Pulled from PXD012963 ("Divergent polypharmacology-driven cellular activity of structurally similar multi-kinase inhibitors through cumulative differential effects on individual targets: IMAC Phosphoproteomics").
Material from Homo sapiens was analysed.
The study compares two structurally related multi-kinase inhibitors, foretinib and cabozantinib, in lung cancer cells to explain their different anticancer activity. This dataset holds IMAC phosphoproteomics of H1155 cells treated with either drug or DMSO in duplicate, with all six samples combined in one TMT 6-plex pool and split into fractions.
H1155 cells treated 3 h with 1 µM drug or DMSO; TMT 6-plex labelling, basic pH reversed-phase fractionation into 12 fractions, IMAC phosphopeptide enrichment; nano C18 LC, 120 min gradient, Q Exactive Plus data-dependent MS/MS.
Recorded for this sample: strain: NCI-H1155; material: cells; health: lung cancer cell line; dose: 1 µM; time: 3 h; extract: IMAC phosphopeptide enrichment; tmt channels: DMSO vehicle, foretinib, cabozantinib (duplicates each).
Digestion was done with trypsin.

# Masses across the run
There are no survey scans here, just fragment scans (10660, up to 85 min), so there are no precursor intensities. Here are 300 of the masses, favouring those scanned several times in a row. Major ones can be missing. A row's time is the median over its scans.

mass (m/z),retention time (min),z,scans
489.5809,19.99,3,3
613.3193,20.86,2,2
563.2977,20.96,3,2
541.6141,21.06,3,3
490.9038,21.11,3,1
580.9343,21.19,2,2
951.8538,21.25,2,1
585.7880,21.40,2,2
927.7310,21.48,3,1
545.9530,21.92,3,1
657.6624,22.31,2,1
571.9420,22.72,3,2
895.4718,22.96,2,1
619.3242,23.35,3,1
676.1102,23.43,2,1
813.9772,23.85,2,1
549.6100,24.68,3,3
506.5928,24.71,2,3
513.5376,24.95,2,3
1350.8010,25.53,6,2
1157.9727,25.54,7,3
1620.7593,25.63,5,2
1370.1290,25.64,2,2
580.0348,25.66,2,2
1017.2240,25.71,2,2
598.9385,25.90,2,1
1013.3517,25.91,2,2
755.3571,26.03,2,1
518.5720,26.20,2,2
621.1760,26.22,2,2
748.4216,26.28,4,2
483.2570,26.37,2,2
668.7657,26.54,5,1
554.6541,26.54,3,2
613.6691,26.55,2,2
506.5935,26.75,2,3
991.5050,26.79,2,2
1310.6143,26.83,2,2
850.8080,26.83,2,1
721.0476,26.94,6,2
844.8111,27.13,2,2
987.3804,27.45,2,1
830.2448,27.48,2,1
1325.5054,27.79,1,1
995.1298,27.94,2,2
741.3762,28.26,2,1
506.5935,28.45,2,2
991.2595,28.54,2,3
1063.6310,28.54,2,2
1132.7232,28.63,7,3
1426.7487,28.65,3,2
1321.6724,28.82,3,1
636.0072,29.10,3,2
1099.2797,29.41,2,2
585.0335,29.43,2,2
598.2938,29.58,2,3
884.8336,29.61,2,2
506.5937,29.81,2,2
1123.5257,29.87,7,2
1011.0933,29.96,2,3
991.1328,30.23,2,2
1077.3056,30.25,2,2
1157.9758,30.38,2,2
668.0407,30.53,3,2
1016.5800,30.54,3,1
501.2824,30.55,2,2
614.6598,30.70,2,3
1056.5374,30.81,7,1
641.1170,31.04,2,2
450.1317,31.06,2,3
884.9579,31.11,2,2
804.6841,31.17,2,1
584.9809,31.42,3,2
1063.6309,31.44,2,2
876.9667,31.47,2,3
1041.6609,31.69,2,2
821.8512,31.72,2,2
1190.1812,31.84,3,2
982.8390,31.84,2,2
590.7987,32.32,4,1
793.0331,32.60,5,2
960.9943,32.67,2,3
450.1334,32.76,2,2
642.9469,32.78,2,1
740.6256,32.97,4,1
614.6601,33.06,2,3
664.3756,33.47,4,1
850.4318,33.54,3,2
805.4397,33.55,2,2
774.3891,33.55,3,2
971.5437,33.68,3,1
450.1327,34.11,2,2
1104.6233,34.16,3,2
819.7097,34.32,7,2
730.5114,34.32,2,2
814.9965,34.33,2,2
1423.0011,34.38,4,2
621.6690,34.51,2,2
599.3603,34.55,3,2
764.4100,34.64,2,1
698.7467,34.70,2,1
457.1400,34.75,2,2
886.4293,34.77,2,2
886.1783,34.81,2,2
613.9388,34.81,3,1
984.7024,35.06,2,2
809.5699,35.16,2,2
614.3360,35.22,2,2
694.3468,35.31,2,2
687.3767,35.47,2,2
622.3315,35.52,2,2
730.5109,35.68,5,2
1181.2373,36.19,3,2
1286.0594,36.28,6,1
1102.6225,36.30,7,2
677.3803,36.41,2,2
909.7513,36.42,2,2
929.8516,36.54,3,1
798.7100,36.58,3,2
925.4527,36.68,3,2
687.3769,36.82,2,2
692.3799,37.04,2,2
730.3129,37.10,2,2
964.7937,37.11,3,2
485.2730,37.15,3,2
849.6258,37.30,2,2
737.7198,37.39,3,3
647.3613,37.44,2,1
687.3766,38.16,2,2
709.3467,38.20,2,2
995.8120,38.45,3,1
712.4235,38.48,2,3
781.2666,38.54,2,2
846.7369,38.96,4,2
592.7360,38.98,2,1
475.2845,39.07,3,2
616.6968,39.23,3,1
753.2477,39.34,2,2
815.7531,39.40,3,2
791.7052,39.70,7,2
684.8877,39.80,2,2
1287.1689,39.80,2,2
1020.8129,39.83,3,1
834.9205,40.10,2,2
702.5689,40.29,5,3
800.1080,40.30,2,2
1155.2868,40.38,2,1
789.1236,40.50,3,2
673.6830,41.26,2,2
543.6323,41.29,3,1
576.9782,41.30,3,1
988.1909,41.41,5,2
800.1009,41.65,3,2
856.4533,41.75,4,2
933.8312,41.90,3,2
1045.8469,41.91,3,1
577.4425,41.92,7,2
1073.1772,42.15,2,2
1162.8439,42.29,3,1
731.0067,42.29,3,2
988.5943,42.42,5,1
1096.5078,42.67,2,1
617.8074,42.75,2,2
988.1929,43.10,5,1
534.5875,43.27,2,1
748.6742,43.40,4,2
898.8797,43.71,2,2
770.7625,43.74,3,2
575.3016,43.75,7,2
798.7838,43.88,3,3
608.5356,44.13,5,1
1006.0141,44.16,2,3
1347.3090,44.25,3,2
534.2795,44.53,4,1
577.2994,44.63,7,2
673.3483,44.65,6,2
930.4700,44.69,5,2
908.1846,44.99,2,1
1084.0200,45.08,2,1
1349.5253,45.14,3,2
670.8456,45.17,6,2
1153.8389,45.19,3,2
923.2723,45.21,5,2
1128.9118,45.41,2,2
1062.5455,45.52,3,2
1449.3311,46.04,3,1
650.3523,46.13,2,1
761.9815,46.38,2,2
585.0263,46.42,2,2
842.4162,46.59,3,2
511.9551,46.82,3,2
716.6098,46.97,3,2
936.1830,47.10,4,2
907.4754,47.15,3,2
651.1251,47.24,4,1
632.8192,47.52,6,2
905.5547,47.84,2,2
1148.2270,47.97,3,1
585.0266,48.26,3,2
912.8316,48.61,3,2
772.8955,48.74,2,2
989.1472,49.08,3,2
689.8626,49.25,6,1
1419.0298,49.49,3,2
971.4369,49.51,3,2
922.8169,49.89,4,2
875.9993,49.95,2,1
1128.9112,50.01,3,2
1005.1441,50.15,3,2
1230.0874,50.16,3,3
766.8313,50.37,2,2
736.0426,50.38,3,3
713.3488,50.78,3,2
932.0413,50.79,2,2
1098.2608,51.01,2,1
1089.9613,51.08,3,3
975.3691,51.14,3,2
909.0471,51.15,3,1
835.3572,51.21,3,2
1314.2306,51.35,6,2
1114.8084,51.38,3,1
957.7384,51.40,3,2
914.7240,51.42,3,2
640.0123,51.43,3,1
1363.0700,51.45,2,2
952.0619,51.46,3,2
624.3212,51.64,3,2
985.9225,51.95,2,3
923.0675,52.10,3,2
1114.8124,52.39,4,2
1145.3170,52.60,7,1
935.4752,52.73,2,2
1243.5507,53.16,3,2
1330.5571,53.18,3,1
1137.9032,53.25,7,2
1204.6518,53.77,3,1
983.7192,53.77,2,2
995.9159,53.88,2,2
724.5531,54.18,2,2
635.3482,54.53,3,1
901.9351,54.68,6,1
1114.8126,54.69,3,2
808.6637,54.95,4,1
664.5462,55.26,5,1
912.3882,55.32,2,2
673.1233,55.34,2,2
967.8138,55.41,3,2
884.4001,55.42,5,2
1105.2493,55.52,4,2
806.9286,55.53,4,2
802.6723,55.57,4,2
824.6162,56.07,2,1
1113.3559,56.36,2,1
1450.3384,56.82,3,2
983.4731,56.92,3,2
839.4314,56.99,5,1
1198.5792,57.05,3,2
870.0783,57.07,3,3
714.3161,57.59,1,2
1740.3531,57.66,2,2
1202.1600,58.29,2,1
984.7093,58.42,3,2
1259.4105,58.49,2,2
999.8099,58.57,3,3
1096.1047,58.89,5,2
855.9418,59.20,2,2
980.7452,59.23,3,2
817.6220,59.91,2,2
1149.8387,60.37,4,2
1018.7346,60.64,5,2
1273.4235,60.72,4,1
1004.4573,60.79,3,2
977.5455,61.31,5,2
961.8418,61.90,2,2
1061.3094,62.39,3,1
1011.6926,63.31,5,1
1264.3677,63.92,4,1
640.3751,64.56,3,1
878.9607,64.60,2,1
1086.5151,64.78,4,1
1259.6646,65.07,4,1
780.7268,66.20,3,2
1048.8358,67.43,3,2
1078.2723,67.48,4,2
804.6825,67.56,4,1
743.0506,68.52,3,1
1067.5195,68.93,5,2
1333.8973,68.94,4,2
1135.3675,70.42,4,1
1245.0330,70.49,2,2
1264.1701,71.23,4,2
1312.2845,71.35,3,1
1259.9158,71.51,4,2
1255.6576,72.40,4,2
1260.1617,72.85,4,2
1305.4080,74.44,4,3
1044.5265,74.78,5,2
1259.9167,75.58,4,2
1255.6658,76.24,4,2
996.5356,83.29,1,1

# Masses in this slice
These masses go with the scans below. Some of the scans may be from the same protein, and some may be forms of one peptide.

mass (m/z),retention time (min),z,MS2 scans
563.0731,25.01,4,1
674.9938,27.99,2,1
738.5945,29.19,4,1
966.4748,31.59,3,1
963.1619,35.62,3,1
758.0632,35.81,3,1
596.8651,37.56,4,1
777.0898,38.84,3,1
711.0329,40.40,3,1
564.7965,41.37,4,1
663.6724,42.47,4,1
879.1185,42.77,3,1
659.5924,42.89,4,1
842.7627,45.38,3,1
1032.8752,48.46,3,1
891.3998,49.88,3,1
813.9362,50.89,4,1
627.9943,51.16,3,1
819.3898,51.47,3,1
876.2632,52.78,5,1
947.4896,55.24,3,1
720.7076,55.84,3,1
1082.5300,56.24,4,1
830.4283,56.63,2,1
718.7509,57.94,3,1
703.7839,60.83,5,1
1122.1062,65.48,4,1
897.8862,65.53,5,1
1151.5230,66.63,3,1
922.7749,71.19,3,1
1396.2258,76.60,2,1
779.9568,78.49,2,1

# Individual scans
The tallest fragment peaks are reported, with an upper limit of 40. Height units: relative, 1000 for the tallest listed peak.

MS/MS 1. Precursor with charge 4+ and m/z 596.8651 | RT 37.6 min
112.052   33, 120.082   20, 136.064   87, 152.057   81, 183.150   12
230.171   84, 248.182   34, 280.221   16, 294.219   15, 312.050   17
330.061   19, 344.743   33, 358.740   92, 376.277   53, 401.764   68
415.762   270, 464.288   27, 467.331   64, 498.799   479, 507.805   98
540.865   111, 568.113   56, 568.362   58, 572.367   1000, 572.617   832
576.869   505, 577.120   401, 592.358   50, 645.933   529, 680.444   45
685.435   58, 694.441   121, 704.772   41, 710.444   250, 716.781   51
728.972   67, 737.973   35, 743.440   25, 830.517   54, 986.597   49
Call: (tmt)-K(tmt)ENPS(ph)PLFSIK(tmt)K(tmt) (99%)
Protein: PHD and RING finger domain-containing protein 1 (PHRF1, Q9P1Y6)
Assignments:
immonium F	120.082
cleaved tag	230.171
b1(2+)	294.219
b2(2+)	358.740
y1	376.277
b3(2+)	415.762
b4(2+)	464.288
y4(2+)	467.331
b5-98(2+)	498.799
y5(2+)	540.865
parent-98(4+)	572.367
parent-98(4+) isotope	572.617
parent-18(4+)	592.358
y7(2+)	645.933
y8-98(2+)	680.444
y9-98(2+)	728.972
b3	830.517

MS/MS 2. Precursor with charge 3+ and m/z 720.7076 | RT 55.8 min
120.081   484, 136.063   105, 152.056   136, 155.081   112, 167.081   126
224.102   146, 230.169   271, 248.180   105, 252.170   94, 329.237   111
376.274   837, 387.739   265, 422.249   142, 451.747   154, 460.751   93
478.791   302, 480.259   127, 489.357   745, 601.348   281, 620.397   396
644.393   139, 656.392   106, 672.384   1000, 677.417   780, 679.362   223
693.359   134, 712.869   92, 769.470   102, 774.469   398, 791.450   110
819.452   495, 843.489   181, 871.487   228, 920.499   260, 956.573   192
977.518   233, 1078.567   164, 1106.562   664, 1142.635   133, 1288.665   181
Call: (tmt)-VTNGAFTGEIS(ph)PGMIK(tmt) (99%)
Protein: Triosephosphate isomerase (TPI1, P60174)
Assignments:
immonium F	120.081
int PG	155.081
cleaved tag	230.169
b1	329.237
y1	376.274
y5(2+)	387.739
y6-98(2+)	422.249
y7-98(2+)	478.791
y2	489.357
b4	601.348
y3	620.397
a5	644.393
b5	672.384
y4	677.417
y5	774.469
b6	819.452
y6-98	843.489
b7	920.499
y7-98	956.573
b8	977.518
a9	1078.567
b9	1106.562
y9-98	1142.635
b11-98	1288.665

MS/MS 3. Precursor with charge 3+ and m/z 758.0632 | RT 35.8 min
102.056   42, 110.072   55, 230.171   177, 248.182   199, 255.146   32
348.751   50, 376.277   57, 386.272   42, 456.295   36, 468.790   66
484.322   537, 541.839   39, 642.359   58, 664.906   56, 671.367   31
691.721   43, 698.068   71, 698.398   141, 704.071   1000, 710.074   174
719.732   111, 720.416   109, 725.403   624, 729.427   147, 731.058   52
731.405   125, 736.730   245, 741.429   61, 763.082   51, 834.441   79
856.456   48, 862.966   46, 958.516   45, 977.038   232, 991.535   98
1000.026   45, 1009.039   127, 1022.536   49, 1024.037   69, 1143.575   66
Call: (tmt)-RM(ox)S(ph)DEFVDSFK(tmt)K(tmt) (98%)
Protein: Bcl2-associated agonist of cell death (BAD, Q92934)
Assignments:
immonium E	102.056
cleaved tag	230.171
y1	376.277
b1	386.272
y4(2+)	484.322
y5(2+)	541.839
y7(2+)	664.906
y8-18(2+)	720.416
parent-98(3+)	725.403
y8(2+)	729.427
parent-64(3+)	736.730

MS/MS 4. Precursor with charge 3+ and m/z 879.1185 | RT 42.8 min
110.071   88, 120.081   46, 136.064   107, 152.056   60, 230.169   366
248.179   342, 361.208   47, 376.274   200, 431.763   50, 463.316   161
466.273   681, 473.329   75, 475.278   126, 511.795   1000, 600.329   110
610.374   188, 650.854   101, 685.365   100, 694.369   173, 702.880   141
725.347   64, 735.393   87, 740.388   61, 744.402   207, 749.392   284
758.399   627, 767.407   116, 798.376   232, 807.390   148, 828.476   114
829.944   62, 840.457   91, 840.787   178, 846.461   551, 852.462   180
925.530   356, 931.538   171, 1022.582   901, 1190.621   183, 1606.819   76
Call: (tmt)-MGSK(tmt)S(ph)PGNTSQPPAFFSK(tmt) (98%)
Protein: Nuclear receptor corepressor 2 (NCOR2, Q9Y618)
Assignments:
immonium F	120.081
cleaved tag	230.169
b1	361.208
y1	376.274
b4(2+)	431.763
b5-98(2+)	466.273
y7(2+)	511.795
b8-98(2+)	600.329
y3	610.374
b9-98(2+)	650.854
b10-98(2+)	694.369
b11-98(2+)	758.399
b11-18(2+)	798.376
b11(2+)	807.390
y5	828.476
parent-98(3+)	846.461
y6	925.530
b5-98	931.538
y7	1022.582
y13	1606.819

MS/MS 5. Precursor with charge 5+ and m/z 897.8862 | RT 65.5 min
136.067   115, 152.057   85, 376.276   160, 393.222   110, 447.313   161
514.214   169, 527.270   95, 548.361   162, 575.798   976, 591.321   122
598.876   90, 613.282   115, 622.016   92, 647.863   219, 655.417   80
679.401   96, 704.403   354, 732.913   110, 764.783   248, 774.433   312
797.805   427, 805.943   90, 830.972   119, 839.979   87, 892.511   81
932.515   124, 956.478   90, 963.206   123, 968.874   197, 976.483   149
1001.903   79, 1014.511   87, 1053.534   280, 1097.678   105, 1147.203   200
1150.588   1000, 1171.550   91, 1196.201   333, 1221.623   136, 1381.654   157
Call: [+229.1629]-K[+229.1629]QS[+79.9663]LGELIGTLNAAK[+229.1629]VPADTEVVC[+58.0055]APPTAYIDFAR selected as M+1 (90%)
Protein: Triosephosphate isomerase (TPI1, P60174)
Assignments:
y3	393.222
int PADTE	514.214
y9(2+)	527.270
y10(2+)	575.798
b6(2+)	591.321
b7-98(2+)	598.876
int PADTEV	613.282
b7(2+)	647.863
b8-98(2+)	655.417
b8(2+)	704.403
b9(2+)	732.913
b15(3+)	764.783
b10-18(2+)	774.433
b16(3+)	797.805
b11-18(2+)	830.972
b11(2+)	839.979
b13(2+)	932.515
y8	956.478
b21(3+)	968.874
b22(3+)	1001.903
y9	1053.534
b15-98(2+)	1097.678
b16-98(2+)	1147.203
y10	1150.588
b16(2+)	1196.201
y11	1221.623

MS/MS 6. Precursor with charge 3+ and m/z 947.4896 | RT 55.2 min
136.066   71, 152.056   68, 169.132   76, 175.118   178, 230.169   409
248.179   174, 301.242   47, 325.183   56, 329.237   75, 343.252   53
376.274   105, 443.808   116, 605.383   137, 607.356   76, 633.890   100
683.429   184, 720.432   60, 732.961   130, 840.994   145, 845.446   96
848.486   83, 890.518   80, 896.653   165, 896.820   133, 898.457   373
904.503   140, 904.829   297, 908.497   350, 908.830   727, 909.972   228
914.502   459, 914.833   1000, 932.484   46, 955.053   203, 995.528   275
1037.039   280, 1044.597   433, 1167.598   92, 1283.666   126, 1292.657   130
Call: (tmt)-VLSK(tmt)PPEGVVSEVEMLS(ph)SQER selected as M+2 (45%) or (tmt)-VLSK(tmt)PPEGVVSEVEMLSS(ph)QER selected as M+2 (40%) or (tmt)-VLSK(tmt)PPEGVVSEVEMLS(ph)SQ(deam)ER selected as M+1 (10%)
Protein: A-kinase anchor protein 12 (AKAP12, Q02952)
Assignments, assuming the first:
y1	175.118
cleaved tag	230.169
a1	301.242
b1	329.237
b4(2+)	443.808
b7(2+)	605.383
b8(2+)	633.890
b9(2+)	683.429
b10(2+)	732.961
b12(2+)	840.994
b14(2+)	955.053

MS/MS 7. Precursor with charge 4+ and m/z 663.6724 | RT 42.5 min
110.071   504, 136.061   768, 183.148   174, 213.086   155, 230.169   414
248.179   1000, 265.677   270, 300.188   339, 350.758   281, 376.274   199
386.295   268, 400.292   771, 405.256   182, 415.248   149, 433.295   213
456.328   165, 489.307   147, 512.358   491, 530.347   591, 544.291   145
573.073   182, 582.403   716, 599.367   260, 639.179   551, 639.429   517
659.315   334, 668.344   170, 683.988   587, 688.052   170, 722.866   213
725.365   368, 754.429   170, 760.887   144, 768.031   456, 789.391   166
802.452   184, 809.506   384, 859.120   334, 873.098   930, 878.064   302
Call: (tmt)-K(tmt)LVPIK(tmt)PAPLPLS(ph)PGK(tmt) (99%)
Protein: Transcription factor Sp2 (SP2, Q02086)
Assignments:
cleaved tag	230.169
y3(2+)	265.677
y4-98(2+)	300.188
b2(2+)	350.758
y1	376.274
b3(2+)	400.292
y6-98(2+)	405.256
y2	433.295
b6(3+)	456.328
b8(3+)	512.358
y3	530.347
b10(3+)	582.403
y4-98	599.367
parent-98(4+)	639.179
parent-98(4+) isotope	639.429
b6(2+)	683.988
b8(2+)	768.031
y6-98	809.506
b10(2+)	873.098
y13-98(2+)	878.064

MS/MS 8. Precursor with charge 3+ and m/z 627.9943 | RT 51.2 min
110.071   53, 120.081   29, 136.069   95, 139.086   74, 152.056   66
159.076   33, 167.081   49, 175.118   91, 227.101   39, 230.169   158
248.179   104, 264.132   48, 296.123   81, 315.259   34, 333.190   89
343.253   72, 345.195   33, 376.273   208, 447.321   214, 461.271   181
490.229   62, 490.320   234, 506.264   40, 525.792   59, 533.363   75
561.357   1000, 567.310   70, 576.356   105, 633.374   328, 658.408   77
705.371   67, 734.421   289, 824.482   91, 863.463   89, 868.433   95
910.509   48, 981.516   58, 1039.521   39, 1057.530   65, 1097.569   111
Call: (tmt)-LFAPPS(ph)PETGEAK(tmt) (99%)
Protein: PR domain zinc finger protein 8 (PRDM8, Q9NQV8)
Assignments:
immonium F	120.081
int TG	159.076
int PE	227.101
cleaved tag	230.169
a1	315.259
b1	343.253
y1	376.273
b2	490.320
a3	533.363
b3	561.357
y3	576.356
y4	633.374
b4	658.408
y5	734.421
b6-98	824.482
y6	863.463

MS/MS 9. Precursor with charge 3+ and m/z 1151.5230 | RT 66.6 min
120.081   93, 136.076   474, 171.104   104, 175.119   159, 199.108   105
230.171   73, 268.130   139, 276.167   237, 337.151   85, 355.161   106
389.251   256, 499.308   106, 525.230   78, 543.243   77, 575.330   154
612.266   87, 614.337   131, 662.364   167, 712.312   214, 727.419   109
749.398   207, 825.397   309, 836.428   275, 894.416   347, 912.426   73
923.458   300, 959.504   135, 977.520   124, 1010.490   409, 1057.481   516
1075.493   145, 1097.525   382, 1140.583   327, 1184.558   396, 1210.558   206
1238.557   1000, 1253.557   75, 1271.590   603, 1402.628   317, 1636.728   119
Call: (tmt)-SS(ph)LDLSYYPTSSSTSFM(ox)SSSSSSSSWLTR selected as M+2 (40%) or (tmt)-S(ph)SLDLSYYPTSSSTSFM(ox)SSSSSSSSWLTR selected as M+2 (30%) or (tmt)-SS(ph)LDLSYYP(ox)TSSSTSFMSSSSSSSSWLTR selected as M+2 (25%)
Protein: Emerin (EMD, P50402)
Assignments, assuming the first:
immonium F	120.081
immonium Y	136.076
y1	175.119
int PT	199.108
cleaved tag	230.171
y2	276.167
y3	389.251
b3-98	499.308
y4	575.330
b4-98	614.337
y5	662.364
b4	712.312
b5-98	727.419
y6	749.398
b5	825.397
y7	836.428
b6-18	894.416
b6	912.426
y8	923.458
b7-98	977.520
y9	1010.490
b7-18	1057.481
b7	1075.493
y10	1097.525
b8-98	1140.583
y11	1184.558
a8	1210.558
b8	1238.557
y12	1271.590

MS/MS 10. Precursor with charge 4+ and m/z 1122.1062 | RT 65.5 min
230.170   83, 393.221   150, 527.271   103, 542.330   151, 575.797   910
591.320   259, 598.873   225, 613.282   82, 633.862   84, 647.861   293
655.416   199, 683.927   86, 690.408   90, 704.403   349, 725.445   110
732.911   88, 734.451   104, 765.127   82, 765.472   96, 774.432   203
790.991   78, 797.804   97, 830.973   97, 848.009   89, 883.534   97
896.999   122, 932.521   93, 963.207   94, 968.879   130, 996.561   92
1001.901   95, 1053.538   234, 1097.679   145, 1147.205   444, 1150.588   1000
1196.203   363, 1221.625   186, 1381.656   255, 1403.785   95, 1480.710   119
Call: [+229.1629]-K[+229.1629]QS[+79.9663]LGELIGTLNAAK[+229.1629]VPADTEVVC[+58.0055]APPTAYIDFAR selected as M+1 (90%)
Protein: Triosephosphate isomerase (TPI1, P60174)
Assignments:
cleaved tag	230.170
y3	393.221
y9(2+)	527.271
b6-98(2+)	542.330
y10(2+)	575.797
b6(2+)	591.320
b7-98(2+)	598.873
int PADTEV	613.282
b7(2+)	647.861
b8-98(2+)	655.416
b9-98(2+)	683.927
b8(2+)	704.403
b9(2+)	732.911
b10-98(2+)	734.451
b10-18(2+)	774.432
b11-98(2+)	790.991
b16(3+)	797.804
b11-18(2+)	830.973
b12-98(2+)	848.009
b13-98(2+)	883.534
b12(2+)	896.999
b13(2+)	932.521
b21(3+)	968.879
b22(3+)	1001.901
y9	1053.538
b15-98(2+)	1097.679
b16-98(2+)	1147.205
y10	1150.588
b16(2+)	1196.203
y11	1221.625

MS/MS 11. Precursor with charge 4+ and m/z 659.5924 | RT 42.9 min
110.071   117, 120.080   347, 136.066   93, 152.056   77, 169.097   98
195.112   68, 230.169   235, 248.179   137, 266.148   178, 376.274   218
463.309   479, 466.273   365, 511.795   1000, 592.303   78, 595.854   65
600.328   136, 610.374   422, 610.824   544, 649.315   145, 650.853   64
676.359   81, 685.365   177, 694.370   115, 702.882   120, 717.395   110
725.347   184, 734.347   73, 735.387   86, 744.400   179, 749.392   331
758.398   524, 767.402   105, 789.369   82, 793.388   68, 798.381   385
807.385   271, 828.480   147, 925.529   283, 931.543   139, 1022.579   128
Same neutral mass as scan 4, at another charge and at about the same time. The peaks in common include that scan's b11(2+), y1, y3, y5, y6, y7 and y7(2+).
Call: (tmt)-MGSK(tmt)S(ph)PGNTSQPPAFFSK(tmt) (85%) or (tmt)-MGS(ph)K(tmt)SPGNTSQPPAFFSK(tmt) (10%)
Protein: Nuclear receptor corepressor 2 (NCOR2, Q9Y618)
Assignments, assuming the first:
immonium F	120.080
int PA	169.097
int PP	195.112
cleaved tag	230.169
int PPA	266.148
y1	376.274
y2	463.309
b5-98(2+)	466.273
y7(2+)	511.795
b7(2+)	592.303
b8-98(2+)	600.328
y3	610.374
y9-17(2+)	610.824
b8(2+)	649.315
b9-98(2+)	650.853
b10-98(2+)	694.370
b10-18(2+)	734.347
b11-98(2+)	758.398
b11-18(2+)	798.381
b11(2+)	807.385
y5	828.480
y6	925.529
b5-98	931.543
y7	1022.579

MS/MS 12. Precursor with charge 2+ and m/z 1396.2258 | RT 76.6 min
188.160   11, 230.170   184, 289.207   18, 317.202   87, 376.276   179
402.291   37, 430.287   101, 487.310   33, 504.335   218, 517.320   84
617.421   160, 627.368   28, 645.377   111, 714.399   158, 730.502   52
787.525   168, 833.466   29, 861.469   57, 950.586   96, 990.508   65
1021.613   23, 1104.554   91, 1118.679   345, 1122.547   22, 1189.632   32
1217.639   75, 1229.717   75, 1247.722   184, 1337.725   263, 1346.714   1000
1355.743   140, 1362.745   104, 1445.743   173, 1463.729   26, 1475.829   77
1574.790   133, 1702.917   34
Call: (tmt)-SLSQS(ph)FENLLDEPAYGLIQK(tmt) selected as M+1 (99%)
Protein: Isoform 2 of TBC1 domain family member 15 (TBC1D15, Q8TC07-2) (or a close relative)
Assignments:
cleaved tag	230.170
a1	289.207
b1	317.202
y1	376.276
a2	402.291
b2	430.287
y2-17	487.310
y2	504.335
b3	517.320
y3	617.421
b4-18	627.368
b4	645.377
b5-98	714.399
y4	730.502
y5	787.525
b6-98	861.469
y6	950.586
b7-98	990.508
b8-98	1104.554
y8	1118.679
b9-98	1217.639
y9-18	1229.717
y9	1247.722
y10	1362.745
b11-98	1445.743
y11	1475.829
b12-98	1574.790

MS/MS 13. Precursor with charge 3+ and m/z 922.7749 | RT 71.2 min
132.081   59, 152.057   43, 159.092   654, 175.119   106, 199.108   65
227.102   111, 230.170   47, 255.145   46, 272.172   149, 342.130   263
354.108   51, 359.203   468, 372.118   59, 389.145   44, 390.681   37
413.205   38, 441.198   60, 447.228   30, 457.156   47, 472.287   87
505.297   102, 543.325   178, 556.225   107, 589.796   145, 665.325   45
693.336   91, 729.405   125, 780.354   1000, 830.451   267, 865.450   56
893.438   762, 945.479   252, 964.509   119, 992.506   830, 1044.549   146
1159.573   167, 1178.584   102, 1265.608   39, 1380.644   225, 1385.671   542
Call: [+229.1629]-GAFC[+58.0055]DLVWSDPEDVDTWAISPR (90%)
Protein: Serine/threonine-protein phosphatase 6 catalytic subunit (PPP6C, O00743)
Assignments:
immonium W	159.092
y1	175.119
int PE-28	199.108
int PE	227.102
cleaved tag	230.170
y2-17	255.145
y2	272.172
int DPE	342.130
y3	359.203
int WSD	389.145
int PEDV	441.198
int DPED	457.156
y4	472.287
b3	505.297
y5	543.325
int PEDVD	556.225
y12(2+)	693.336
y6	729.405
y7	830.451
y8	945.479
y9	1044.549
y10	1159.573
y12	1385.671

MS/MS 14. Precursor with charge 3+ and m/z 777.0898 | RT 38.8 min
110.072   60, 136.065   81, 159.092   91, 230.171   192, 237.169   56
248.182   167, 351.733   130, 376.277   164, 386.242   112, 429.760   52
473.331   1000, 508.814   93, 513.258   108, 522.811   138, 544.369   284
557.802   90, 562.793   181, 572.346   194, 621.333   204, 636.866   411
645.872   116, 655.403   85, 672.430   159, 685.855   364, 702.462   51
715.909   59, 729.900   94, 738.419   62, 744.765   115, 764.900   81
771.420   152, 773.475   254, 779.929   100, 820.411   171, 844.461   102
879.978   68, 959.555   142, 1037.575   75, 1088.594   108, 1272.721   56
Call: (tmt)-K(tmt)DS(ph)SSVVEWTQAPK(tmt) (85%) or (tmt)-K(tmt)DSS(ph)SVVEWTQAPK(tmt) (10%)
Protein: Isoform 2 of TBC1 domain family member 15 (TBC1D15, Q8TC07-2) (or a close relative)
Assignments, assuming the first:
immonium W	159.092
cleaved tag	230.171
y2(2+)	237.169
b2(2+)	351.733
y1	376.277
b3-98(2+)	386.242
b4-98(2+)	429.760
y2	473.331
b5-18(2+)	513.258
b6-98(2+)	522.811
y3	544.369
b6-18(2+)	562.793
b7-98(2+)	572.346
b7(2+)	621.333
b8-98(2+)	636.866
y4-17	655.403
y4	672.430
b8(2+)	685.855
b2	702.462
b9-98(2+)	729.900
y5	773.475
b10-18(2+)	820.411
b11-98(2+)	844.461
b12-98(2+)	879.978
y6	959.555
y7	1088.594
b8-98	1272.721

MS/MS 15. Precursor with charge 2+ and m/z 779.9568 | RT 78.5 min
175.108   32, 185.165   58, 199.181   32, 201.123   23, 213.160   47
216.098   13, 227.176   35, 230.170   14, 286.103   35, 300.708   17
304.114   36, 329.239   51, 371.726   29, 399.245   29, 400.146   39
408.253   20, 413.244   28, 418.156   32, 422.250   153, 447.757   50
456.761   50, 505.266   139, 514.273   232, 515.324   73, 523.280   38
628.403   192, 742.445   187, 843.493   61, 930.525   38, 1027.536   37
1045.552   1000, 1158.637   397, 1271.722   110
Call: (tmt)-VWINTSDIILVG (99%)
Protein: Eukaryotic translation initiation factor 1A, X-chromosomal (EIF1AX, P47813) (or a close relative)
Assignments:
y2	175.108
int LV-28	185.165
int II-28	199.181
int LV	213.160
int NT	216.098
int II	227.176
cleaved tag	230.170
int TSD-18	286.103
int TSD	304.114
b1	329.239
int NTSD	418.156
b3	628.403
b4	742.445
b5	843.493
b6	930.525
b7-18	1027.536
b7	1045.552
b8	1158.637
b9	1271.722

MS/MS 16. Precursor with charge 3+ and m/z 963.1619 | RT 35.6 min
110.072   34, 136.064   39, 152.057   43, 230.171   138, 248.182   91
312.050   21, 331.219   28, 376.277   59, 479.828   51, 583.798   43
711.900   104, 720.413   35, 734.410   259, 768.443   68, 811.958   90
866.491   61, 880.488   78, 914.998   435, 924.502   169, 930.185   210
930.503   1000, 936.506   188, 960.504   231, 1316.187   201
Call: [+229.1629]-TFLESK[+229.1629]EELSHS[+79.9663]PEPC[+58.0055]TK[+229.1629] (85%)
Protein: Lysine-specific demethylase 5C (KDM5C, P41229)
Assignments:
immonium H	110.072
cleaved tag	230.171
b1	331.219
y1	376.277
b8(2+)	711.900
b4	720.413
b9(2+)	768.443
b10(2+)	811.958
b11(2+)	880.488
b12-98(2+)	914.998
parent-98(3+)	930.503

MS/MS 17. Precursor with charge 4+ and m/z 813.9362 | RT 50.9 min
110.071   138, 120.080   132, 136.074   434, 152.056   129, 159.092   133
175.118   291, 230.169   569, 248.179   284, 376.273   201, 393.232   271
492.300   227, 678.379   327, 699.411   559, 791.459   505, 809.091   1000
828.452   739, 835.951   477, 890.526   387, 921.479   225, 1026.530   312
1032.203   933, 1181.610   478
Call: [+229.1629]-YVWLVYEQDRPLK[+229.1629]C[+58.0055]DEPILSNR (90%)
Protein: Phosphatidylethanolamine-binding protein 1 (PEBP1, P30086)
Assignments:
immonium Y	136.074
immonium W	159.092
y1	175.118
cleaved tag	230.169
b1	393.232
b2	492.300
b3	678.379
y6	699.411
b4	791.459
b15(3+)	809.091
y7	828.452
b5	890.526

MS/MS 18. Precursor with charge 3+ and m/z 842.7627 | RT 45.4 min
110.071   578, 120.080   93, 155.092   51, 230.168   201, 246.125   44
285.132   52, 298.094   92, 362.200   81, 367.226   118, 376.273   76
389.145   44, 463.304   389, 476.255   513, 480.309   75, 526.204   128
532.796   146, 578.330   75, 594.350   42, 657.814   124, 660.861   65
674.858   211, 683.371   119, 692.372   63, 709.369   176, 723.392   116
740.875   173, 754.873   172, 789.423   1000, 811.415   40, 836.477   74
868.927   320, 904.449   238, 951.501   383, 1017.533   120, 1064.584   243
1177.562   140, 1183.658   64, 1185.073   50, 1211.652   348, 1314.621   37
Call: [+229.1629]-HLNEIDLFHC[+58.0055]IDPNDSK[+229.1629] (90%)
Protein: Prostaglandin E synthase 3 (PTGES3, Q15185)
Assignments:
immonium H	110.071
immonium F	120.080
cleaved tag	230.168
int FH	285.132
b4(2+)	362.200
b1	367.226
y1	376.273
y2	463.304
b6(2+)	476.255
b2	480.309
b7(2+)	532.796
y3	578.330
b3	594.350
b9(2+)	674.858
y4	692.372
b4	723.392
y5	789.423
b5	836.477
y6	904.449
b6	951.501
y7	1017.533
b7	1064.584
a8	1183.658
b8	1211.652

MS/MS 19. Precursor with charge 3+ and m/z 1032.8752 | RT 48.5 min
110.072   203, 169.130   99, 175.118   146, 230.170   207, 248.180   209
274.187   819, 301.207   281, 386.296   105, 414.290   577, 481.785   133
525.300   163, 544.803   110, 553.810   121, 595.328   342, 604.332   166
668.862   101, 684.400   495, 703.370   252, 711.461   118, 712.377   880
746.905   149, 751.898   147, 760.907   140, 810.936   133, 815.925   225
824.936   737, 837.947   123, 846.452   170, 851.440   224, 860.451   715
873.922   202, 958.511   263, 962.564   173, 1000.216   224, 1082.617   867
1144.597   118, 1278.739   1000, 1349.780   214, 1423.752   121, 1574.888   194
Call: (tmt)-AIPTVNHSGTFS(ph)PQAPVPTTVPVVDVR selected as M+1 (55%) or (tmt)-AIPTVNHSGT(ph)FSPQAPVPTTVPVVDVR selected as M+1 (30%) or (tmt)-AIPTVNHS(ph)GTFSPQAPVPTTVPVVDVR selected as M+1 (10%)
Protein: Serine/threonine-protein kinase N2 (PKN2, Q16513)
Assignments, assuming the first:
immonium H	110.072
y1	175.118
cleaved tag	230.170
y2	274.187
b1	301.207
a2	386.296
b2	414.290
b7(2+)	481.785
b8(2+)	525.300
b9-18(2+)	544.803
b9(2+)	553.810
b10-18(2+)	595.328
b10(2+)	604.332
b11-18(2+)	668.862
y6	684.400
b5	711.461
b12-98(2+)	712.377
b13-98(2+)	760.907
b14-98(2+)	824.936
b15-98(2+)	860.451
b14(2+)	873.922
b17-98(2+)	958.511
b7	962.564
y10	1082.617
y12	1278.739
y13	1349.780
b12-98	1423.752
y15	1574.888

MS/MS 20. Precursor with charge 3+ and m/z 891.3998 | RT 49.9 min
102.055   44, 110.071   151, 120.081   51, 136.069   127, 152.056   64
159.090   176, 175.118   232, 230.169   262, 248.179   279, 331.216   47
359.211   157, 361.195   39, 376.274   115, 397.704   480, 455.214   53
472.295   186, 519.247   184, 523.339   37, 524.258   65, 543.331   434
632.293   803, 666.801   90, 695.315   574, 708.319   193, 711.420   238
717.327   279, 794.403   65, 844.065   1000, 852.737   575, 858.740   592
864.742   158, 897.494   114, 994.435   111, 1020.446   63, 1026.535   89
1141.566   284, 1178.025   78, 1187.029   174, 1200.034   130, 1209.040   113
Call: (tmt)-ELAPAWEDTS(ph)PEQDNRYWR (98%)
Protein: Microtubule-associated protein 1A (MAP1A, P78559)
Assignments:
immonium E	102.055
immonium W	159.090
y1	175.118
cleaved tag	230.169
a1	331.216
b1	359.211
y2	361.195
y5(2+)	397.704
y6(2+)	455.214
b2	472.295
y7(2+)	519.247
y3	524.258
b3	543.331
y9(2+)	632.293
y10-98(2+)	666.801
b5	711.420
y11-98(2+)	717.327
y5	794.403
parent-98(3+)	858.740
b6	897.494
b7	1026.535
b8	1141.566

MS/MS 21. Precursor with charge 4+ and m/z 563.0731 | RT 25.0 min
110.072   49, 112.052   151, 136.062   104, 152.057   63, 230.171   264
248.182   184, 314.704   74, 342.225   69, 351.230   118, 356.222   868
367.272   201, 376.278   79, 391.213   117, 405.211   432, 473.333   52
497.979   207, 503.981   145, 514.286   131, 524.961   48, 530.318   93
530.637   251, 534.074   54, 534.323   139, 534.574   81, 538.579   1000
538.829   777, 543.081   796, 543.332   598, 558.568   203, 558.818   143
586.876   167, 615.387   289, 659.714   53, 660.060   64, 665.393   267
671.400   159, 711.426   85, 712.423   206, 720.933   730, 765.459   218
Call: (tmt)-LERT(ph)PNGPNIDK(tmt)K(tmt) (99%)
Protein: Heat shock protein 105 kDa (HSPH1, Q92598)
Assignments:
cleaved tag	230.171
b3(2+)	314.704
b4-98(2+)	356.222
y2(2+)	367.272
y1	376.278
b4(2+)	405.211
parent-98(4+)	538.579
parent-98(4+) isotope	538.829
parent-18(4+)	558.568
parent-17(4+)	558.818
y6(2+)	586.876
y7(2+)	615.387
y9-17(2+)	712.423
y9(2+)	720.933

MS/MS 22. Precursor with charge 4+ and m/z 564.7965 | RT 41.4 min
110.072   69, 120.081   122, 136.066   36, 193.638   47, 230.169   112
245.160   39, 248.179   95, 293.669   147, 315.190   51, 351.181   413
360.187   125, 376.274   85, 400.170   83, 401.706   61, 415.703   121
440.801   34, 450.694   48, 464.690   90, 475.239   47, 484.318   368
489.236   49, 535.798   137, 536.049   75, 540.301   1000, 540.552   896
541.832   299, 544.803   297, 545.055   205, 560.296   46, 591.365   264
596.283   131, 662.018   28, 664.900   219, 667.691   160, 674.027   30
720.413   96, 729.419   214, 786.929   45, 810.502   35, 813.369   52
Compared with scan 3, the neutral mass is about 16.01 Da lighter. Shared peaks include that scan's y1, y4(2+), y5(2+), y7(2+) and y8(2+).
Call: (tmt)-RMS(ph)DEFVDSFK(tmt)K(tmt) (99%)
Protein: Bcl2-associated agonist of cell death (BAD, Q92934)
Assignments:
immonium F	120.081
b1(2+)	193.638
cleaved tag	230.169
b3-98(2+)	293.669
b4-98(2+)	351.181
y1	376.274
b4(2+)	400.170
b5-98(2+)	415.703
y3(2+)	440.801
b5(2+)	464.690
y4(2+)	484.318
b6-98(2+)	489.236
parent-98(4+)	540.301
parent-98(4+) isotope	540.552
y5(2+)	541.832
parent-18(4+)	560.296
y6(2+)	591.365
b8-98(2+)	596.283
y7(2+)	664.900
y8-18(2+)	720.413
y8(2+)	729.419
y9(2+)	786.929

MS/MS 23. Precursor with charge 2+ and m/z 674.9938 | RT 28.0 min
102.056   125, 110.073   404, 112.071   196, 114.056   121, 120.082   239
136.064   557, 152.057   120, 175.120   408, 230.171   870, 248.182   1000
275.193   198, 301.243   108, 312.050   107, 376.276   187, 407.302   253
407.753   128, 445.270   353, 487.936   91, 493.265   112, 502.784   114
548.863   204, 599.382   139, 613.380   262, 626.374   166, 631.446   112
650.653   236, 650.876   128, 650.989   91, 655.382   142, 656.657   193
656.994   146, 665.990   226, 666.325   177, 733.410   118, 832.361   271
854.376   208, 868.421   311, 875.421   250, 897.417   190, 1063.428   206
Call: no confident match

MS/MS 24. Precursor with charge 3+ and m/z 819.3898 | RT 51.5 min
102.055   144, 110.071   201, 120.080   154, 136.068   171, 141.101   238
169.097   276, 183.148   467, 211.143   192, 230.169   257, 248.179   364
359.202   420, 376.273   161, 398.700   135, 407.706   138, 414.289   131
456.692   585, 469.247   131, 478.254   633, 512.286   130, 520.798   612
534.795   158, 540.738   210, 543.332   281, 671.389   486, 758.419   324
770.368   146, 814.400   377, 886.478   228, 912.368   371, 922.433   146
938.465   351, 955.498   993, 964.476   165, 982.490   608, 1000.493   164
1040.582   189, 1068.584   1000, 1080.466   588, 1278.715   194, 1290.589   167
Call: (tmt)-ALEQSQS(ph)LPLPAPTSTS(ph)PSR (70%) or (tmt)-ALEQSQS(ph)LPLPAPTS(ph)TSPSR (15%) or (tmt)-ALEQSQS(ph)LPLPAPTST(ph)SPSR (5%) or (tmt)-ALEQSQS(ph)LPLPAPT(ph)STSPSR (5%)
Protein: Guanine nucleotide exchange factor DBS (MCF2L, O15068)
Assignments, assuming the first:
immonium E	102.055
int PA-28	141.101
int PA	169.097
int LP-28	183.148
int LP	211.143
cleaved tag	230.169
y3	359.202
y8-98(2+)	407.706
b2	414.289
y8(2+)	456.692
y10(2+)	540.738
b3	543.332
b4	671.389
b5	758.419
y8-98	814.400
b6	886.478
b7-98	955.498
y10-98	982.490
b8-98	1068.584
y10	1080.466
b10-98	1278.715

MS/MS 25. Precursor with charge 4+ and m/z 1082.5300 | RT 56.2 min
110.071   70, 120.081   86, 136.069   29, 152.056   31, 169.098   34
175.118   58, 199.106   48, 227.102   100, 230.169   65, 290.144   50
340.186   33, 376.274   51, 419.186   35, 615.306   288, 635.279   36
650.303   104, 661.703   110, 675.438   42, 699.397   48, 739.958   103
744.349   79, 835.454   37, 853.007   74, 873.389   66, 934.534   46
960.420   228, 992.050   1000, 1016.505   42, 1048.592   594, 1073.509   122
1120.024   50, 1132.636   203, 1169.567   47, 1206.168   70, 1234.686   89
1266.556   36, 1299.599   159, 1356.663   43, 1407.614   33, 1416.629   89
Call: (tmt)-K(tmt)LK(tmt)YEEPEYDIPAFGFDS(ph)EPELSEEPVEDR selected as M+2 (99%)
Protein: SH3 and PX domain-containing protein 2A (SH3PXD2A, Q5TCZ1)
Assignments:
immonium F	120.081
int PA	169.098
y1	175.118
int EP-28	199.106
int EP	227.102
cleaved tag	230.169
y2	290.144
int PEL	340.186
y3	419.186
y5	615.306
int PAFGFD	635.279
y11(2+)	650.303
b10(3+)	661.703
b5(2+)	675.438
b11(3+)	699.397
b6(2+)	739.958
y6	744.349
b8(2+)	853.007
y7	873.389
b9(2+)	934.534
y8	960.420
b10(2+)	992.050
b11(2+)	1048.592
y9	1073.509
b13(2+)	1132.636
b14(2+)	1206.168
b15(2+)	1234.686
y11	1299.599

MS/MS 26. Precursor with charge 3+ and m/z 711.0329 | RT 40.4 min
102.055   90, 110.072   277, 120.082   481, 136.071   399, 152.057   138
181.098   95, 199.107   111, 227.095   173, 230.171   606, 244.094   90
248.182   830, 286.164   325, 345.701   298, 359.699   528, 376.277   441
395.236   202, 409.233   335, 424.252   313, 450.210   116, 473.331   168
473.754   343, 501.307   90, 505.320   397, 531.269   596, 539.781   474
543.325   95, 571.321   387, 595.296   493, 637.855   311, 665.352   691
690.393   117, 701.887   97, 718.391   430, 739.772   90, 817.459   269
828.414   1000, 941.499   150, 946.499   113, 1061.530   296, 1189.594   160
Call: [+229.1629]-GHFFVEDQIYC[+58.0055]EK[+229.1629] (90%)
Protein: PDZ and LIM domain protein 1 (PDLIM1, O00151)
Assignments:
immonium E	102.055
immonium H	110.072
immonium F	120.082
cleaved tag	230.171
int DQ	244.094
b3(2+)	286.164
b4(2+)	359.699
y1	376.277
b5(2+)	409.233
b2	424.252
b6(2+)	473.754
y2	505.320
b7(2+)	531.269
a3	543.325
b3	571.321
b8(2+)	595.296
a4	690.393
b4	718.391
b5	817.459
b6	946.499
b7	1061.530
b8	1189.594

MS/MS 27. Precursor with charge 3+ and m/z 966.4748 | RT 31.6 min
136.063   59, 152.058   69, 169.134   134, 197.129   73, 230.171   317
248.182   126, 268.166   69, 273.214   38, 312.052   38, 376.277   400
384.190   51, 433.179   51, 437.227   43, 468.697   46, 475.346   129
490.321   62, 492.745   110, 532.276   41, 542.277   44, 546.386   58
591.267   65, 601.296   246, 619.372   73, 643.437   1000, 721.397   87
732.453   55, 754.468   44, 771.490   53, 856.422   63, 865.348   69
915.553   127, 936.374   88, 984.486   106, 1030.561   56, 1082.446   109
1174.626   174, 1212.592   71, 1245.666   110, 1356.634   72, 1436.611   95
Call: [+229.1629]-AC[+58.0055]AS[+79.9663]PSAQVEGSPVAGSDGSQPAVK[+229.1629] selected as M+1 (60%) or [+229.1629]-AC[+58.0055]ASPS[+79.9663]AQVEGSPVAGSDGSQPAVK[+229.1629] selected as M+1 (15%) or [+229.1629]-AC[+58.0055]ASPSAQVEGS[+79.9663]PVAGSDGSQPAVK[+229.1629] selected as M+1 (10%)
Protein: Leucine-rich repeat and WD repeat-containing protein 1 (LRWD1, Q9UFC0)
Assignments, assuming the first:
int PV-28	169.134
int PV	197.129
cleaved tag	230.171
int PVA	268.166
a1	273.214
y1	376.277
int PSAQ	384.190
y2	475.346
y3	546.386
y4	643.437
y13(2+)	721.397
y5-17	754.468
y5	771.490
y7	915.553
y8	1030.561
y10	1174.626
y11	1245.666

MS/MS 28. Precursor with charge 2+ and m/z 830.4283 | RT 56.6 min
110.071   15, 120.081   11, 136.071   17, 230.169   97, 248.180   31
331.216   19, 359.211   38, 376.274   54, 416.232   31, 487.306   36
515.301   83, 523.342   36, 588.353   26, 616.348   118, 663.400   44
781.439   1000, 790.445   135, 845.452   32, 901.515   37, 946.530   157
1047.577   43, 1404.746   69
Call: (tmt)-EGVTPWAS(ph)FK(tmt) (99%)
Protein: A-kinase anchor protein 12 (AKAP12, Q02952)
Assignments:
immonium F	120.081
cleaved tag	230.169
a1	331.216
b1	359.211
y1	376.274
b2	416.232
a3	487.306
b3	515.301
y2	523.342
a4	588.353
b4	616.348
y4-98	663.400
parent-98(2+)	781.439
y6-98	946.530
y7-98	1047.577

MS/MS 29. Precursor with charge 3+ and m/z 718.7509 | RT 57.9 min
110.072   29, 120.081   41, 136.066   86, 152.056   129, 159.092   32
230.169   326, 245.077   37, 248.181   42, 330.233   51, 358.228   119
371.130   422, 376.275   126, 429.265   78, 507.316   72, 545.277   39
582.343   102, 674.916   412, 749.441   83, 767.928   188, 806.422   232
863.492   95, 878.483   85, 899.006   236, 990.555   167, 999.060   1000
Call: (tmt)-QAYVDK(tmt)LEELMK(tmt) (99%)
Protein: Heat shock protein 105 kDa (HSPH1, Q92598)
Assignments:
cleaved tag	230.169
a1	330.233
b1	358.228
y1	376.275
b2	429.265
y2	507.316
b6(2+)	582.343
y7(2+)	674.916
y4	749.441
b9(2+)	767.928
b5	806.422
y10(2+)	863.492
y5	878.483
y11(2+)	899.006

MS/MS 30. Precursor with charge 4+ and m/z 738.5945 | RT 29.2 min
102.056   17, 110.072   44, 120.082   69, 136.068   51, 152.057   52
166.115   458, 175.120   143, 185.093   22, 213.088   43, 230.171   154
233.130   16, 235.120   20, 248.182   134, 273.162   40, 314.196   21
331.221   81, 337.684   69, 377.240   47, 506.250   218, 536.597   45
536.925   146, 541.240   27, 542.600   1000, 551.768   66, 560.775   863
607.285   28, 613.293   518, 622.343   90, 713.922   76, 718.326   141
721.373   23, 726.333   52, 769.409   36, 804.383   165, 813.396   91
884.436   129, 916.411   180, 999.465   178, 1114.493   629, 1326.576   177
Call: (tmt)-FTGSFDDDPDPHRDPYGEEVDRR (99%)
Protein: Protein transport protein Sec16A (SEC16A, O15027)
Assignments:
immonium E	102.056
immonium H	110.072
immonium F	120.082
y2(2+)	166.115
y1	175.120
int DP-28	185.093
int DP	213.088
cleaved tag	230.171
int PH	235.120
y4(2+)	273.162
y2-17	314.196
y2	331.221
y5(2+)	337.684
b1	377.240
int DPHR	506.250
y13(3+)	542.600
y9-18(2+)	551.768
y9(2+)	560.775
y15(3+)	613.293
b4	622.343
int PDPHRD	718.326
b5	769.409
y13-18(2+)	804.383
y13(2+)	813.396
b6	884.436
b14(2+)	916.411
b7	999.465
b8	1114.493
b10	1326.576

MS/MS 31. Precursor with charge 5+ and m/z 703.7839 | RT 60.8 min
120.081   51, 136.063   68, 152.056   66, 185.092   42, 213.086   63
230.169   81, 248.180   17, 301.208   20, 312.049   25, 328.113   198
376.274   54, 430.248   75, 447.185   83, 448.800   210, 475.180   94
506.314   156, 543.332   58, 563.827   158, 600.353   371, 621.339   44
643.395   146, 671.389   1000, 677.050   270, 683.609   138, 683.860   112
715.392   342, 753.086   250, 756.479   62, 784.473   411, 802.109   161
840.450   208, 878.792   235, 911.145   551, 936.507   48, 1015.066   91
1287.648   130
Call: (tmt)-AELGALPDDFIDSLEK(tmt)TDDDK(tmt)YK(tmt) (99%)
Protein: Neurolysin, mitochondrial (NLN, Q9BYT8)
Assignments:
immonium F	120.081
int PD-28	185.092
int PD	213.086
cleaved tag	230.169
b1	301.208
int PDD	328.113
y1	376.274
b2	430.248
y3(2+)	448.800
int PDDF	475.180
y4(2+)	506.314
b3	543.332
y5(2+)	563.827
b4	600.353
y6(2+)	621.339
a5	643.395
b5	671.389
y11(3+)	677.050
y12(3+)	715.392
y13(3+)	753.086
a6	756.479
b6	784.473
y14(3+)	802.109
y15(3+)	840.450
y16(3+)	878.792
y17(3+)	911.145
y11(2+)	1015.066

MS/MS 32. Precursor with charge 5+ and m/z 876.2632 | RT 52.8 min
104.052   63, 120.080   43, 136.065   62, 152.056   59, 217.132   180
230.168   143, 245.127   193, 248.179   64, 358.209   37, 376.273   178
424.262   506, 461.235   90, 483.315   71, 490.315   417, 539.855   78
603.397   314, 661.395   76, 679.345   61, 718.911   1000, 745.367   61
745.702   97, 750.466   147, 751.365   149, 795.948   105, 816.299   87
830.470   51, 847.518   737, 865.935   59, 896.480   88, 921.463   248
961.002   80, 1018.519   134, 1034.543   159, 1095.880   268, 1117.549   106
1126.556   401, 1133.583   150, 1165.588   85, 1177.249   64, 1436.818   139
Call: (tmt)-IK(tmt)QHLENDPGSNEDTDIPK(tmt)GYMDLMPFINK(tmt) selected as M+1 (99%)
Protein: Thioredoxin-like protein 1 (TXNL1, O43396)
Assignments:
immonium M	104.052
immonium F	120.080
int PF-28	217.132
cleaved tag	230.168
int PF	245.127
int PFI	358.209
y1	376.273
y5(2+)	424.262
b4(2+)	483.315
y2	490.315
b5(2+)	539.855
y3	603.397
b7(2+)	661.395
b14(3+)	679.345
b8(2+)	718.911
y4	750.466
b16(3+)	751.365
b10(2+)	795.948
b11-18(2+)	830.470
y5	847.518
b12(2+)	896.480
int PK(tmt)GYMD	921.463
b13(2+)	961.002
b14(2+)	1018.519
b23(3+)	1095.880
b16-18(2+)	1117.549
b16(2+)	1126.556
b24(3+)	1133.583
b25(3+)	1177.249
b8	1436.818

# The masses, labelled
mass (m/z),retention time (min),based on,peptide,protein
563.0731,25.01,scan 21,(tmt)-LERT(ph)PNGPNIDK(tmt)K(tmt),HSPH1
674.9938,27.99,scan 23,unknown,-
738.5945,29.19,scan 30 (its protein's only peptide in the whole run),(tmt)-FTGSFDDDPDPHRDPYGEEVDRR,SEC16A (rests on one peptide)
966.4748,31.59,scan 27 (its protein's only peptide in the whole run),[+229.1629]-AC[+58.0055]AS[+79.9663]PSAQVEGSPVAGSDGSQPAVK[+229.1629] selected as M+1 (site uncertain),LRWD1 (rests on one peptide)
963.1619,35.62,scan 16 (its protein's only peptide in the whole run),[+229.1629]-TFLESK[+229.1629]EELSHS[+79.9663]PEPC[+58.0055]TK[+229.1629],KDM5C (rests on one peptide)
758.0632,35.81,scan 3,(tmt)-RM(ox)S(ph)DEFVDSFK(tmt)K(tmt),BAD
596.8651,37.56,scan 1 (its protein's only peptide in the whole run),(tmt)-K(tmt)ENPS(ph)PLFSIK(tmt)K(tmt),PHRF1 (rests on one peptide)
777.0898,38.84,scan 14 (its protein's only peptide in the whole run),(tmt)-K(tmt)DS(ph)SSVVEWTQAPK(tmt) (site uncertain),TBC1D15 (or a close relative) (rests on one peptide)
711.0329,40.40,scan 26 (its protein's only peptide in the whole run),[+229.1629]-GHFFVEDQIYC[+58.0055]EK[+229.1629],PDLIM1 (rests on one peptide)
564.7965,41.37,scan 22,(tmt)-RMS(ph)DEFVDSFK(tmt)K(tmt),BAD
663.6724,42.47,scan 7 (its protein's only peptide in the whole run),(tmt)-K(tmt)LVPIK(tmt)PAPLPLS(ph)PGK(tmt),SP2 (rests on one peptide)
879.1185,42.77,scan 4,(tmt)-MGSK(tmt)S(ph)PGNTSQPPAFFSK(tmt),NCOR2
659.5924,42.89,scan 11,(tmt)-MGSK(tmt)S(ph)PGNTSQPPAFFSK(tmt) (site uncertain),NCOR2
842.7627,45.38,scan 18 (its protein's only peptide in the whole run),[+229.1629]-HLNEIDLFHC[+58.0055]IDPNDSK[+229.1629],PTGES3 (rests on one peptide)
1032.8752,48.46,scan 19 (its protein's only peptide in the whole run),(tmt)-AIPTVNHSGTFS(ph)PQAPVPTTVPVVDVR selected as M+1 (site uncertain),PKN2 (rests on one peptide)
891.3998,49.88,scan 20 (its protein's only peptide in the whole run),(tmt)-ELAPAWEDTS(ph)PEQDNRYWR,MAP1A (rests on one peptide)
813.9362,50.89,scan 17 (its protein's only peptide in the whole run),[+229.1629]-YVWLVYEQDRPLK[+229.1629]C[+58.0055]DEPILSNR,PEBP1 (rests on one peptide)
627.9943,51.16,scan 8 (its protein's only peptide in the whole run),(tmt)-LFAPPS(ph)PETGEAK(tmt),PRDM8 (rests on one peptide)
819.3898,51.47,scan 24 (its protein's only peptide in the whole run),(tmt)-ALEQSQS(ph)LPLPAPTSTS(ph)PSR (site uncertain),MCF2L (rests on one peptide)
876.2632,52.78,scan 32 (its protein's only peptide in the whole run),(tmt)-IK(tmt)QHLENDPGSNEDTDIPK(tmt)GYMDLMPFINK(tmt) selected as M+1,TXNL1 (rests on one peptide)
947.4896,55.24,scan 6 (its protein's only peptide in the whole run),(tmt)-VLSK(tmt)PPEGVVSEVEMLS(ph)SQER selected as M+2 (modification uncertain),AKAP12 (rests on one peptide)
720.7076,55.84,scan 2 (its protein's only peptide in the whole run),(tmt)-VTNGAFTGEIS(ph)PGMIK(tmt),TPI1 (rests on one peptide)
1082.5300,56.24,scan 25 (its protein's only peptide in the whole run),(tmt)-K(tmt)LK(tmt)YEEPEYDIPAFGFDS(ph)EPELSEEPVEDR selected as M+2,SH3PXD2A (rests on one peptide)
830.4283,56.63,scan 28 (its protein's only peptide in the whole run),(tmt)-EGVTPWAS(ph)FK(tmt),AKAP12 (rests on one peptide)
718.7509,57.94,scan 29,(tmt)-QAYVDK(tmt)LEELMK(tmt),HSPH1
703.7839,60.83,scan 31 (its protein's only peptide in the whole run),(tmt)-AELGALPDDFIDSLEK(tmt)TDDDK(tmt)YK(tmt),NLN (rests on one peptide)
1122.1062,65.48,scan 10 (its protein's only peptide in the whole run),[+229.1629]-K[+229.1629]QS[+79.9663]LGELIGTLNAAK[+229.1629]VPADTEVVC[+58.0055]APPTAYIDFAR selected as M+1,TPI1 (rests on one peptide)
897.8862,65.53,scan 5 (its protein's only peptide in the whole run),[+229.1629]-K[+229.1629]QS[+79.9663]LGELIGTLNAAK[+229.1629]VPADTEVVC[+58.0055]APPTAYIDFAR selected as M+1,TPI1 (rests on one peptide)
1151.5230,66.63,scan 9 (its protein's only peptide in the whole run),(tmt)-SS(ph)LDLSYYPTSSSTSFM(ox)SSSSSSSSWLTR selected as M+2 (site uncertain),EMD (rests on one peptide)
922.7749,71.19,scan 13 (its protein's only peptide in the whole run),[+229.1629]-GAFC[+58.0055]DLVWSDPEDVDTWAISPR,PPP6C (rests on one peptide)
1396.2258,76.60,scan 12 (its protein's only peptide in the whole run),(tmt)-SLSQS(ph)FENLLDEPAYGLIQK(tmt) selected as M+1,TBC1D15 (or a close relative) (rests on one peptide)
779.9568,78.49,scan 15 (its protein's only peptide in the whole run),(tmt)-VWINTSDIILVG,EIF1AX (or a close relative) (rests on one peptide)

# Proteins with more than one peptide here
- Scans 2, 5 and 10: 2 peptides of Triosephosphate isomerase (TPI1, P60174). These scans cover residues 19-53 and 70-85 of its 249 residues.
- Scans 6 and 28: 2 peptides of A-kinase anchor protein 12 (AKAP12, Q02952). These scans cover residues 488-508 and 605-614 of its 1782 residues.
- Scans 12 and 14: 2 peptides of Isoform 2 of TBC1 domain family member 15 (TBC1D15, Q8TC07-2). These scans cover residues 68-81 and 201-220 of its 674 residues. Each could also come from a close relative.
- Scans 21 and 29: 2 peptides of Heat shock protein 105 kDa (HSPH1, Q92598). These scans cover residues 686-697 and 812-824 of its 858 residues.